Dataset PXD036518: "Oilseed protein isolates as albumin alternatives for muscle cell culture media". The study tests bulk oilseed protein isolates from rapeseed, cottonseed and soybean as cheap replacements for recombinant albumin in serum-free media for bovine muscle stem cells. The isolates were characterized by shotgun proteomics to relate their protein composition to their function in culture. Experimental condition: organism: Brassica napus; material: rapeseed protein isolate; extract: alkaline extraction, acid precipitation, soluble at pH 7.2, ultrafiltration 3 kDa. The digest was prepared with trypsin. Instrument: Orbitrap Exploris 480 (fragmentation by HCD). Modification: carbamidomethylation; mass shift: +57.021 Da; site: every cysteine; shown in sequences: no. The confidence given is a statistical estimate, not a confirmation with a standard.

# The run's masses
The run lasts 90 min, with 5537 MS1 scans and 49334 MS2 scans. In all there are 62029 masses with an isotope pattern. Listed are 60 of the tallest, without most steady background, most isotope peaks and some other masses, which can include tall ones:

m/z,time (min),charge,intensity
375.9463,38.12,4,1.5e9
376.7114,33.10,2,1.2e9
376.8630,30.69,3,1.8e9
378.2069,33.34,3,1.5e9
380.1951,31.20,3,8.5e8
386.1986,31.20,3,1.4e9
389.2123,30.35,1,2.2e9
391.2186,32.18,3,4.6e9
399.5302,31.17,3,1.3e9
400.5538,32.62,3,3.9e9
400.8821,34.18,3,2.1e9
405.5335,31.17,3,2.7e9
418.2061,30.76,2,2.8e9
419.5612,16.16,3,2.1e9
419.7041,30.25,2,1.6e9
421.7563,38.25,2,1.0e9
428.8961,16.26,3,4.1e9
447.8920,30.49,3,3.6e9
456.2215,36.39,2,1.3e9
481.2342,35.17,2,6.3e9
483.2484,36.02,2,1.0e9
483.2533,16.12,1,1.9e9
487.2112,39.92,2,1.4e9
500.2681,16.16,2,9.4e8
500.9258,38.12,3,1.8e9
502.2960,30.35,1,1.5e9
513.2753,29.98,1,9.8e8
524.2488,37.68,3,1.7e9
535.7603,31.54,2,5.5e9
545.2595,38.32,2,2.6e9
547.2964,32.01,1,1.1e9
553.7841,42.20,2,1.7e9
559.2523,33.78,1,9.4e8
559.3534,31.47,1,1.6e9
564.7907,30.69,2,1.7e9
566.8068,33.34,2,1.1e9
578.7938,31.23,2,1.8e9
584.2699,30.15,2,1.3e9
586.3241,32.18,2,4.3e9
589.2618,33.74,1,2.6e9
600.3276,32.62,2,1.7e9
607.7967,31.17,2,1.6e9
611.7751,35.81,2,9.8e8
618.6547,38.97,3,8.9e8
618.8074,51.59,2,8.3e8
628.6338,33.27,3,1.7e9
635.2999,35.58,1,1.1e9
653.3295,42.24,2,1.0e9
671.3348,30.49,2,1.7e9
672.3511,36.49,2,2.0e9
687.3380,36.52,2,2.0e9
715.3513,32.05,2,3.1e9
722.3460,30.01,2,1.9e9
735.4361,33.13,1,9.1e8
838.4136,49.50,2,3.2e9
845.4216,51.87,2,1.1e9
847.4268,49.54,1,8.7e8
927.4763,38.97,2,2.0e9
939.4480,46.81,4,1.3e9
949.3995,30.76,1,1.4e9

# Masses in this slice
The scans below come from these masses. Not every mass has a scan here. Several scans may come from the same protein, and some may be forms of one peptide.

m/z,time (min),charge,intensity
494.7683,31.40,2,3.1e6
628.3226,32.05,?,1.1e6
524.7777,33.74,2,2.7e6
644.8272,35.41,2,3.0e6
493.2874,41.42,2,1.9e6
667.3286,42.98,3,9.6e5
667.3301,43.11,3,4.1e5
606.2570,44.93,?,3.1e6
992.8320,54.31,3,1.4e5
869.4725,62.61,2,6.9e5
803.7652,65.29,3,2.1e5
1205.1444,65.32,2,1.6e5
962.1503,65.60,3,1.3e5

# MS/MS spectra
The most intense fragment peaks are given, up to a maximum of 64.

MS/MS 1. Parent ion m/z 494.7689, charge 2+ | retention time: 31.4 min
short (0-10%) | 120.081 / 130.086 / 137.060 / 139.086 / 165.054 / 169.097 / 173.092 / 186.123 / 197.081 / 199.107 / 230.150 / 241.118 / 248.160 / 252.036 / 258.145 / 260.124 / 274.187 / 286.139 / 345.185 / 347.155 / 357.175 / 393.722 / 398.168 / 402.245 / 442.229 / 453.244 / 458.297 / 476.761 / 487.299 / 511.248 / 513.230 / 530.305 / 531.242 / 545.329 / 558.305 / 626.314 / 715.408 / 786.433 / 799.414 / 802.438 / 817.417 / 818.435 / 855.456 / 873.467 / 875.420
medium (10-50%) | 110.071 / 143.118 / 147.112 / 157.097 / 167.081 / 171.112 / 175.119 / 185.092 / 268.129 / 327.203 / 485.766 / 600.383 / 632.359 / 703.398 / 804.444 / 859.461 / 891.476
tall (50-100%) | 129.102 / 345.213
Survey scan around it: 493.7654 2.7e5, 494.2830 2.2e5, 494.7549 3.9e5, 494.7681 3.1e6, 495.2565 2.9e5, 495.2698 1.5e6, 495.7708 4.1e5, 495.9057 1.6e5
Best match: PSTASSIPTK
Confidence in the match: confident, 99%
From: ATP synthase subunit delta', mitochondrial (BnaA02g24900D, A0A078HHI2)
Matched peaks:
y1-H2O 129.102
y1-NH3 130.086
y1 147.112
a2 157.097
b2-H2O 167.081
int(PT-CO) 171.112
int(TA) 173.092
b2 185.092
int(PT) 199.107
y2-H2O 230.150
y2 248.160
a3 258.145
int(STA) 260.124
b3-H2O 268.129
b3 286.139
y3-H2O 327.203
y3 345.213
int(STAS) 347.155
b4 357.175
y8-H2O 2+ 393.722
y4 458.297
parent-H2O 2+ 485.766
b6-H2O 513.230
b6 531.242
y5 545.329
b7-H2O 626.314
y6 632.359
y7 703.398
y8-H2O 786.433
y8 804.444
y9-H2O 873.467
y9 891.476

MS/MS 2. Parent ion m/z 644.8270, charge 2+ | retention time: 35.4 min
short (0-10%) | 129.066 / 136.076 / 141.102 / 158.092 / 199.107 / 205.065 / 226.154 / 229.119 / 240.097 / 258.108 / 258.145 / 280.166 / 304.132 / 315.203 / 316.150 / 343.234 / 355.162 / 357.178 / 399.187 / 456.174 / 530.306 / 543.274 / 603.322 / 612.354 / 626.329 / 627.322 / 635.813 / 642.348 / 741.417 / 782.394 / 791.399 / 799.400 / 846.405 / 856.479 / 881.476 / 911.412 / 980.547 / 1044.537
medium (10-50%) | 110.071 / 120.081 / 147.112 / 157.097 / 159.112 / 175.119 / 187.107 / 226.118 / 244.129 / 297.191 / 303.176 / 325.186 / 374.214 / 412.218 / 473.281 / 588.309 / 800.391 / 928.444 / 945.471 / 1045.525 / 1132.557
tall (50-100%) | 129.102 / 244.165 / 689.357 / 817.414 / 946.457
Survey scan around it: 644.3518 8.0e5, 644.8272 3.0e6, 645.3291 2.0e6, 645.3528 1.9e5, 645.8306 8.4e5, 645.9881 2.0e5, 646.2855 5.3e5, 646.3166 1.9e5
Best match: GVSVEQTDVAGAR
Confidence in the match: confident, 99%
From: hypothetical protein (BnaC03g42830D, A0A078GCV2)
Matched peaks:
int(AG) 129.066
a2 129.102
b2 157.097
y1-NH3 158.092
int(VS-CO) 159.112
y1 175.119
int(VS) 187.107
b3-H2O 226.118
int(VE) 229.119
int(EQ-H2O) 240.097
b3 244.129
int(EQ) 258.108
y3 303.176
int(SVE) 316.150
b4-H2O 325.186
int(VEQ) 357.178
y4 374.214
y5 473.281
y6 588.309
y7 689.357
y8-H2O 799.400
y8-NH3 800.391
y8 817.414
y9-H2O 928.444
y9 946.457
y10 1045.525
y11 1132.557

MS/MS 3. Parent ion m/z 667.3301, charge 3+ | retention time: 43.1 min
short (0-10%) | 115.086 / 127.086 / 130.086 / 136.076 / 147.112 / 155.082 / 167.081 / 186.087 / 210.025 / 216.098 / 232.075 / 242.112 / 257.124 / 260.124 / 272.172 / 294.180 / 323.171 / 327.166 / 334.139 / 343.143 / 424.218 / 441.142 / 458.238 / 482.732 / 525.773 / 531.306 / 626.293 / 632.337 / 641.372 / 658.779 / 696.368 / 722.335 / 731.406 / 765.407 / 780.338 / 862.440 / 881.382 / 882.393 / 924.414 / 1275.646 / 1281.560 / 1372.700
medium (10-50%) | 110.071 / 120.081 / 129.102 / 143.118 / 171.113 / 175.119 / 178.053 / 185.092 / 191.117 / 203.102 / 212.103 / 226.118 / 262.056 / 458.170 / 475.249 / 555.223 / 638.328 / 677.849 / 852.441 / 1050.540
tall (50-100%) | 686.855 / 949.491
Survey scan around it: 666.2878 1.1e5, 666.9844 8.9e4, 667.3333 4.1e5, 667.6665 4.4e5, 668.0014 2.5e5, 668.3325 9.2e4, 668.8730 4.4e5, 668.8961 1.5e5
Best match: VAPNMDPPQTPSSFMKPR
Confidence in the match: confident, 99%
From: ATP synthase subunit delta', mitochondrial (BnaA02g24900D, A0A078HHI2)
Matched peaks:
Imm-F 120.081
a2 143.118
int(PS-H2O) 167.081
b2 171.113
y1 175.119
int(PS) 185.092
int(PN) 212.103
int(PQ) 226.118
y2 272.172
int(PPQ) 323.171
int(PQT) 327.166
int(PNM) 343.143
int(PPQT) 424.218
int(PNMD) 458.170
y8 2+ 475.249
y9 2+ 525.773
y4 531.306
int(PNMDP) 555.223
y11 2+ 638.328
y12-H2O 2+ 677.849
y12 2+ 686.855
y6 765.407
y7 852.441
y8 949.491
y9 1050.540
y11 1275.646
y12 1372.700

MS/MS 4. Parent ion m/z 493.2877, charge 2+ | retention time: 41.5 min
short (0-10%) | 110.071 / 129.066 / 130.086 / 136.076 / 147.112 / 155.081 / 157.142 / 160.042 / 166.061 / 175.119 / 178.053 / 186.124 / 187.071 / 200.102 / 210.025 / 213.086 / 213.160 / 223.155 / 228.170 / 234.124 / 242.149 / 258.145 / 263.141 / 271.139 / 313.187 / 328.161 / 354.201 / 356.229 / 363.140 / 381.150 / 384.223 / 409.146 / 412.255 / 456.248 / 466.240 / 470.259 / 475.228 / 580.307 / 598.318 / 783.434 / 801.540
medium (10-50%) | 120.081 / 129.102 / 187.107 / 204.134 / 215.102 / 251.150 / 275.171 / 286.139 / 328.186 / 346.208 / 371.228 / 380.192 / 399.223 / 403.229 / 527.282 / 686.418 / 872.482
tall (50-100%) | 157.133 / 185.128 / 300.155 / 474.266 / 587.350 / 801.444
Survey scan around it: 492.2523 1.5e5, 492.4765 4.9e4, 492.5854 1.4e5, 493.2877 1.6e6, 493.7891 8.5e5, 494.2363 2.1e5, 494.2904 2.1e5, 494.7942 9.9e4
Best match: LADVLAGAAGK
Confidence in the match: confident, 99%
From: hypothetical protein (BnaC03g42830D, A0A078GCV2)
Matched peaks:
int(AG) 129.066
y1-H2O 129.102
y1-NH3 130.086
y1 147.112
a2 157.133
b2 185.128
y2-H2O 186.124
int(AD) 187.071
y2-NH3 187.107
int(AGA) 200.102
y2 204.134
int(VL) 213.160
int(DV) 215.102
int(LAG) 242.149
y3-NH3 258.145
int(AGAA) 271.139
y3 275.171
int(ADV) 286.139
b3 300.155
int(LAGA) 313.187
int(DVL) 328.186
y4 346.208
a4 371.228
b4 399.223
y5 403.229
y6 474.266
y7 587.350
y8 686.418
y9-H2O 783.434
y9 801.444
y10 872.482

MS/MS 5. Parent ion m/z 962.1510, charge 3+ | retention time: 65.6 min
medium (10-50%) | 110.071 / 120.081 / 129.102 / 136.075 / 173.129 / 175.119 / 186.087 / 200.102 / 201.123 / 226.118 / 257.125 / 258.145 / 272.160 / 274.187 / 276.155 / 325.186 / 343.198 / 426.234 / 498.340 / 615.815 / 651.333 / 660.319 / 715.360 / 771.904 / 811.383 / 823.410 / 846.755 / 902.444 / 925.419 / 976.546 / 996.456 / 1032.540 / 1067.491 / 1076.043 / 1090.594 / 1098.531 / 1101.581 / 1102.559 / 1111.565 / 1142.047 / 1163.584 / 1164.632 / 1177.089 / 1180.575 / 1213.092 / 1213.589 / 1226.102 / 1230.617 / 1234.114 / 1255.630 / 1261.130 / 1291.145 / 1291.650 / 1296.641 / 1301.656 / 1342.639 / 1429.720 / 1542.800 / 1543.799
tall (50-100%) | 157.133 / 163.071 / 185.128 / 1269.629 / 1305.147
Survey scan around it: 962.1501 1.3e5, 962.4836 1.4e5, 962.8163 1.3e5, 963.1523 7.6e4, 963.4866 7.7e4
Best match: LASATTDLEKAEAQIGVEVHSAMNAALSG
Confidence in the match: confident, 99%
From: ATP synthase subunit delta', mitochondrial (BnaA02g24900D, A0A078HHI2)
Matched peaks:
Imm-H 110.071
a2 157.133
y2 163.071
int(LS-CO) 173.129
b2 185.128
int(NA) 186.087
int(AQ) 200.102
int(LS) 201.123
int(NAA) 257.125
y3-H2O 258.145
b3 272.160
y3 276.155
b4-H2O 325.186
b4 343.198
b5-H2O 426.234
b12 2+ 615.815
b13 2+ 651.333
b7 660.319
b14 2+ 715.360
b15 2+ 771.904
b9 902.444
b20 2+ 1032.540
b21 2+ 1076.043
b11 1101.581
b22-H2O 2+ 1102.559
b22 2+ 1111.565
b23 2+ 1177.089
b12-NH3 1213.589
b12 1230.617
b24 2+ 1234.114
b25 2+ 1269.629
b26-NH3 2+ 1296.641
b13 1301.656
b26 2+ 1305.147
y14 1342.639
b14 1429.720
b15 1542.800
b15 isotope 1543.799

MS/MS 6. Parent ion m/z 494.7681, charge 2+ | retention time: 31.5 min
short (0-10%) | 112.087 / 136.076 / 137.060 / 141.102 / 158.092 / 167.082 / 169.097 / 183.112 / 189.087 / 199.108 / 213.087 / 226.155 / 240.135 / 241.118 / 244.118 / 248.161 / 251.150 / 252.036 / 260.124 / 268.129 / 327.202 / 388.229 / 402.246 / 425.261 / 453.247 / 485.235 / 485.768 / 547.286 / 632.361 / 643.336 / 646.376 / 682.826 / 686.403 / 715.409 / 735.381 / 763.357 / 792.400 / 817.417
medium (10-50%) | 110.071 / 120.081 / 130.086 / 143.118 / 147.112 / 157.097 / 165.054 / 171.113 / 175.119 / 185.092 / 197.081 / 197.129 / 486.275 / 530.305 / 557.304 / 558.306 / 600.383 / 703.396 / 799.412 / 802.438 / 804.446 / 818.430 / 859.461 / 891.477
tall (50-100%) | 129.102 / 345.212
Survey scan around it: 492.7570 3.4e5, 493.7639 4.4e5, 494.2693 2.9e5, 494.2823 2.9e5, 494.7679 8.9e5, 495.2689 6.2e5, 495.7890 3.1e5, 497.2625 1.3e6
The same precursor as scan 1 and at about the same time. Recurring here: that scan's b2, y1, y2, y3, y6, y7, y8 and y9.
Best match: PSTASSIPTK
Confidence in the match: confident, 99%
From: ATP synthase subunit delta', mitochondrial (BnaA02g24900D, A0A078HHI2)
Matched peaks:
y1-H2O 129.102
y1-NH3 130.086
y1 147.112
a2 157.097
b2-H2O 167.082
b2 185.092
y2 248.161
int(STA) 260.124
b3-H2O 268.129
y3-H2O 327.202
y3 345.212
parent-H2O 2+ 485.768
y6 632.361
y7 703.396
y8 804.446
y9 891.477

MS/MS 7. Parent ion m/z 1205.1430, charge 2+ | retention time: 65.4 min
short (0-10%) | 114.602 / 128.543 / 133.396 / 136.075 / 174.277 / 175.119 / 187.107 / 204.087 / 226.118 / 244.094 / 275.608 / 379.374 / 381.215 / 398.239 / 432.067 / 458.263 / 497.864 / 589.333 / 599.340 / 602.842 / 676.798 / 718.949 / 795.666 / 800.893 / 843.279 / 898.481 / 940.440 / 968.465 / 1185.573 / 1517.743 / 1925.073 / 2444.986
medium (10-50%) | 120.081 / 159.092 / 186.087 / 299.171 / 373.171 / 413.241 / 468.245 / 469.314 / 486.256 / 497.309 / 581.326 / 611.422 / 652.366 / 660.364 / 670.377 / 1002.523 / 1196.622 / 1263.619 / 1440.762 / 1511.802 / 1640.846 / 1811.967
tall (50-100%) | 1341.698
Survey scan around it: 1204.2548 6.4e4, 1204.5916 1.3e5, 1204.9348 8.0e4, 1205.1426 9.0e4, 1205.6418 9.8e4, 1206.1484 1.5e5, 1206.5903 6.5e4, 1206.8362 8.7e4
Best match: SVADIIAVEAVPLENIDASQVQK
Confidence in the match: confident, 99%
From: ATP synthase subunit delta', mitochondrial (BnaA02g24900D, A0A078HHI2)
Matched peaks:
b2 187.107
int(EN) 244.094
b4 373.171
int(ADII) 413.241
a5 458.263
b5-H2O 468.245
b5 486.256
b6-H2O 581.326
y5 589.333
b6 599.340
b7-H2O 652.366
y6 660.364
b7 670.377
b9 898.481
y9 1002.523
parent-NH3 2+ 1196.622
y12 1341.698
y13 1440.762
y14 1511.802
y15 1640.846

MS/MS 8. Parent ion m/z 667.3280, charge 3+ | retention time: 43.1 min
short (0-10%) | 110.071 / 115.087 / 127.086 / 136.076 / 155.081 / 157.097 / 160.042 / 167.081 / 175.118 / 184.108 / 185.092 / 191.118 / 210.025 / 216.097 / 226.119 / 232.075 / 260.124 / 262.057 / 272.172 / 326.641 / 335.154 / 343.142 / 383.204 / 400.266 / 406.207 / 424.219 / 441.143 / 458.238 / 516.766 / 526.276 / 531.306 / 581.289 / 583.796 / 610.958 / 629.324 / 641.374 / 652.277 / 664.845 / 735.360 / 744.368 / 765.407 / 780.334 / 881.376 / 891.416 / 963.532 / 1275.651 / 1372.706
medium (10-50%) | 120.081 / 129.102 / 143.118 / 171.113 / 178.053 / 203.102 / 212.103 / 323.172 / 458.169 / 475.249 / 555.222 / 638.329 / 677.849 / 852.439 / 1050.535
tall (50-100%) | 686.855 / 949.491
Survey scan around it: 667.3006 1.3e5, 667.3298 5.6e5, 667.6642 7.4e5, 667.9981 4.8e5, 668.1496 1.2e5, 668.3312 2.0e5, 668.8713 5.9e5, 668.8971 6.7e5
The same precursor as scan 3 and at about the same time. Recurring here: scan 3's y7, y8, y8 2+, y9, y11, y11 2+, y12 and y12 2+.
Best match: VAPNMDPPQTPSSFMKPR
Confidence in the match: confident, 99%
From: ATP synthase subunit delta', mitochondrial (BnaA02g24900D, A0A078HHI2)
Matched peaks:
Imm-F 120.081
a2 143.118
int(PS-CO) 157.097
int(PS-H2O) 167.081
b2 171.113
y1 175.118
int(PN-CO) 184.108
int(PS) 185.092
int(PN) 212.103
int(PQ) 226.119
y2 272.172
int(PPQ) 323.172
int(PNM) 343.142
y6 2+ 383.204
y3 400.266
int(PPQT) 424.219
int(PNMD) 458.169
y8 2+ 475.249
y9-H2O 2+ 516.766
y4 531.306
int(PNMDP) 555.222
y10-NH3 2+ 581.289
y11-H2O 2+ 629.324
y11 2+ 638.329
int(PNMDPP) 652.277
y12-H2O 2+ 677.849
y12 2+ 686.855
y13-H2O 2+ 735.360
y13 2+ 744.368
y6 765.407
y7 852.439
y8 949.491
y9 1050.535
y11 1275.651
y12 1372.706

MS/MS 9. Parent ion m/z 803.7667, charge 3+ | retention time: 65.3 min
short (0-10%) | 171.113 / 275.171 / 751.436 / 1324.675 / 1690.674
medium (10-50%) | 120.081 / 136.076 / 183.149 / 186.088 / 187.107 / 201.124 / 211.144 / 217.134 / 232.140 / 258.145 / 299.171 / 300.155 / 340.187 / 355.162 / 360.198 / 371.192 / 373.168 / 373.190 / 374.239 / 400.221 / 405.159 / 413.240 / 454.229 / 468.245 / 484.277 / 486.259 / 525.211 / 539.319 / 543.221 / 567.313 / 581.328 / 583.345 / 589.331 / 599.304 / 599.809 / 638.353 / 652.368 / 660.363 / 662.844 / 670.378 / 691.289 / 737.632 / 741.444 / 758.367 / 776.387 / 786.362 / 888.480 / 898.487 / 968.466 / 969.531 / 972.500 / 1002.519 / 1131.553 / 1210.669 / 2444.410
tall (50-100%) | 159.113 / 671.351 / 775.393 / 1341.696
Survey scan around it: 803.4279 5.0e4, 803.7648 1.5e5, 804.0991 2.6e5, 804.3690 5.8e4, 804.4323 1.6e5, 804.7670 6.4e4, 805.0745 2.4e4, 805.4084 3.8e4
Same neutral mass as scan 7, at another charge and at about the same time. Recurring here: scan 7's b4, b5, b7, b9, y5, y6, y9 and y12.
Best match: SVADIIAVEAVPLENIDASQVQK
Confidence in the match: confident, 99%
From: ATP synthase subunit delta', mitochondrial (BnaA02g24900D, A0A078HHI2)
Matched peaks:
a2 159.113
int(VA) 171.113
int(PL-CO) 183.149
b2 187.107
int(PL) 211.144
b3 258.145
y2 275.171
int(ADI) 300.155
int(PLE) 340.187
b4-H2O 355.162
int(AVEA) 371.192
b4 373.168
y3 374.239
int(ADII) 413.240
int(PLEN) 454.229
b5-H2O 468.245
b5 486.259
int(PLENI) 567.313
b6-H2O 581.328
y5 589.331
b7-H2O 652.368
y6 660.363
y12-NH3 2+ 662.844
b7 670.378
y12 2+ 671.351
b8-H2O 751.436
y7-NH3 758.367
y7 775.393
y8 888.480
b9 898.487
b10 969.531
y9 1002.519
y10 1131.553
y12-NH3 1324.675
y12 1341.696

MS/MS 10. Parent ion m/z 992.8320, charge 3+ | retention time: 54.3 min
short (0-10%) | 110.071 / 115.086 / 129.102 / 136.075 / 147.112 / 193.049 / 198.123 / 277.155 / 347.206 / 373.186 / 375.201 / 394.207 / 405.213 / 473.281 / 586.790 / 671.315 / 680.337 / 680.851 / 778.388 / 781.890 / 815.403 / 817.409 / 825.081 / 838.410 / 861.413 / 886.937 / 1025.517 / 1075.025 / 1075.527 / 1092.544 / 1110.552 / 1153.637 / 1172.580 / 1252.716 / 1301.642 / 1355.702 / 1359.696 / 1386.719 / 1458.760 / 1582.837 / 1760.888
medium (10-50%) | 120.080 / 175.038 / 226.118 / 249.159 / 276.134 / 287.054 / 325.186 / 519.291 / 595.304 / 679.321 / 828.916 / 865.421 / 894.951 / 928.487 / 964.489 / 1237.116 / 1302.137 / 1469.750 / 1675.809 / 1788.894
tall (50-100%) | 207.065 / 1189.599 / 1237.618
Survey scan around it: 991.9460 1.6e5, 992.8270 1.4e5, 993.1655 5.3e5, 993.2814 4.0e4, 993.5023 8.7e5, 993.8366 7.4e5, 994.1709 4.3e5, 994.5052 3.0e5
Best match: AGFVEPGVATYLDPDRGVSVEQTDVAGAR
Confidence in the match: fairly confident, 90%
From: hypothetical protein (BnaC03g42830D, A0A078GCV2)
Matched peaks:
Imm-F 120.080
Imm-Y 136.075
b3 276.134
a4 347.206
b4 375.201
y5 473.281
y8 817.409
y16 2+ 828.916
y20 2+ 1075.025
y20 2+ isotope 1075.527
b11 1092.544
y21 2+ 1110.552
y24 2+ 1237.116
y24 2+ isotope 1237.618
y25 2+ 1301.642
b25 2+ 1302.137

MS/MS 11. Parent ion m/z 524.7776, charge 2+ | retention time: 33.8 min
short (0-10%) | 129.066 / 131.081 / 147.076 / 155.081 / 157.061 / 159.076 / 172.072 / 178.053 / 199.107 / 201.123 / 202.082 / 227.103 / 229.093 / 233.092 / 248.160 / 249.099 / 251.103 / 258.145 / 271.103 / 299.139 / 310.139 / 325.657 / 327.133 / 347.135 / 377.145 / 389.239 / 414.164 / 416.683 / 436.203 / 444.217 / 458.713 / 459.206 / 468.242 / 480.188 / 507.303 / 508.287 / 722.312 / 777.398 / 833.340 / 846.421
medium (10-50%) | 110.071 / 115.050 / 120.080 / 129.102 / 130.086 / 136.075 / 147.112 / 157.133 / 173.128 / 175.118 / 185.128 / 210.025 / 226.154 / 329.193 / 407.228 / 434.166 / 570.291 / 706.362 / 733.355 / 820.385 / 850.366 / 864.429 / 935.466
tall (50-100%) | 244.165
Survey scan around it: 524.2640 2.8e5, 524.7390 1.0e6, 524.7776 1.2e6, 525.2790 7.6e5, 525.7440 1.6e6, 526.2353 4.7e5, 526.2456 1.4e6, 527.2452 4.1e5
Best match: LASATTDLEK
Confidence in the match: confident, 99%
From: ATP synthase subunit delta', mitochondrial (BnaA02g24900D, A0A078HHI2)
Matched peaks:
y1-H2O 129.102
y1-NH3 130.086
y1 147.112
a2 157.133
b2 185.128
a3 244.165
y2-H2O 258.145
y3 389.239
int(TDLE) 459.206
y6 706.362
y7 777.398
y8-H2O 846.421
y8 864.429
y9 935.466

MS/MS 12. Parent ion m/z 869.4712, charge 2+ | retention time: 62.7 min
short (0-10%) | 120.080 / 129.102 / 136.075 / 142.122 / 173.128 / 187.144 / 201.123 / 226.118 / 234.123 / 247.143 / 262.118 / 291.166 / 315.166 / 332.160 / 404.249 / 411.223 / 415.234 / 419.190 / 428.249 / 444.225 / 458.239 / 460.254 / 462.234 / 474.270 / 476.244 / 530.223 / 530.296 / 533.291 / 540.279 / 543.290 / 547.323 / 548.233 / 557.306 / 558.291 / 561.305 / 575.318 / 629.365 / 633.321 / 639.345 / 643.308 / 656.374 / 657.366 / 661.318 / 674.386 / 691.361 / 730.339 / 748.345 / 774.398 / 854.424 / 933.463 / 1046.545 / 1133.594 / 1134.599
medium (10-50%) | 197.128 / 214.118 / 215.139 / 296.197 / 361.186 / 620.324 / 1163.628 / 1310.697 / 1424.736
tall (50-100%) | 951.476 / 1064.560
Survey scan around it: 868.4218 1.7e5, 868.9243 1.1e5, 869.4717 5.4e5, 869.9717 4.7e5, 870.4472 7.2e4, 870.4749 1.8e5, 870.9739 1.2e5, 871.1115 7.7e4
Best match: LTVNFVLPYASELSGK
Confidence in the match: confident, 99%
From: ATP synthase subunit delta', mitochondrial (BnaA02g24900D, A0A078HHI2)
Matched peaks:
Imm-F 120.080
y1-H2O 129.102
Imm-Y 136.075
int(TV-CO) 173.128
a2 187.144
b2-H2O 197.128
int(TV) 201.123
int(VN) 214.118
b2 215.139
int(NF-CO) 234.123
int(FV) 247.143
int(NF) 262.118
y3 291.166
b3-H2O 296.197
int(TVN) 315.166
int(PYA) 332.160
int(VNF) 361.186
y4 404.249
b4-NH3 411.223
int(PYAS) 419.190
b4 428.249
int(VNFV) 460.254
int(TVNF) 462.234
int(NFVL) 474.270
y9 2+ 476.244
y5 533.291
a5 547.323
int(PYASE) 548.233
b5-H2O 557.306
b5-NH3 558.291
b5 575.318
y6 620.324
b6-H2O 656.374
b6-NH3 657.366
int(PYASEL) 661.318
b6 674.386
y7 691.361
y8 854.424
y9-H2O 933.463
y9 951.476
y10-H2O 1046.545
y10 1064.560
y11 1163.628
y12 1310.697
y13 1424.736

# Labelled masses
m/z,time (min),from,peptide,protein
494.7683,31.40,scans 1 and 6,PSTASSIPTK,"ATP synthase subunit delta', mitochondrial (A0A078HHI2)"
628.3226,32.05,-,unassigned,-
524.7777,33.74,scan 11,LASATTDLEK,"ATP synthase subunit delta', mitochondrial (A0A078HHI2)"
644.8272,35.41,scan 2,GVSVEQTDVAGAR,hypothetical protein (A0A078GCV2)
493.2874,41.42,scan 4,LADVLAGAAGK,hypothetical protein (A0A078GCV2)
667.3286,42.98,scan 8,VAPNMDPPQTPSSFMKPR,"ATP synthase subunit delta', mitochondrial (A0A078HHI2)"
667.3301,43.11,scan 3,VAPNMDPPQTPSSFMKPR,"ATP synthase subunit delta', mitochondrial (A0A078HHI2)"
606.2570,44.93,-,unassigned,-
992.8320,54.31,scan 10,AGFVEPGVATYLDPDRGVSVEQTDVAGAR,hypothetical protein (A0A078GCV2)
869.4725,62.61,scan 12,LTVNFVLPYASELSGK,"ATP synthase subunit delta', mitochondrial (A0A078HHI2)"
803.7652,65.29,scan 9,SVADIIAVEAVPLENIDASQVQK,"ATP synthase subunit delta', mitochondrial (A0A078HHI2)"
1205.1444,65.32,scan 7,SVADIIAVEAVPLENIDASQVQK,"ATP synthase subunit delta', mitochondrial (A0A078HHI2)"
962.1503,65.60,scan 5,LASATTDLEKAEAQIGVEVHSAMNAALSG,"ATP synthase subunit delta', mitochondrial (A0A078HHI2)"

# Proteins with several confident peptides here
- Scans 1, 3, 5, 6, 7, 8, 9, 11 and 12: 6 peptides of ATP synthase subunit delta', mitochondrial (BnaA02g24900D, A0A078HHI2). These scans cover residues 42-85, 141-163 and 172-200 of its 200 residues.
- Scans 2, 4 and 10: 3 peptides of hypothetical protein (BnaC03g42830D, A0A078GCV2). These scans cover residues 69-97 and 197-207 of its 256 residues.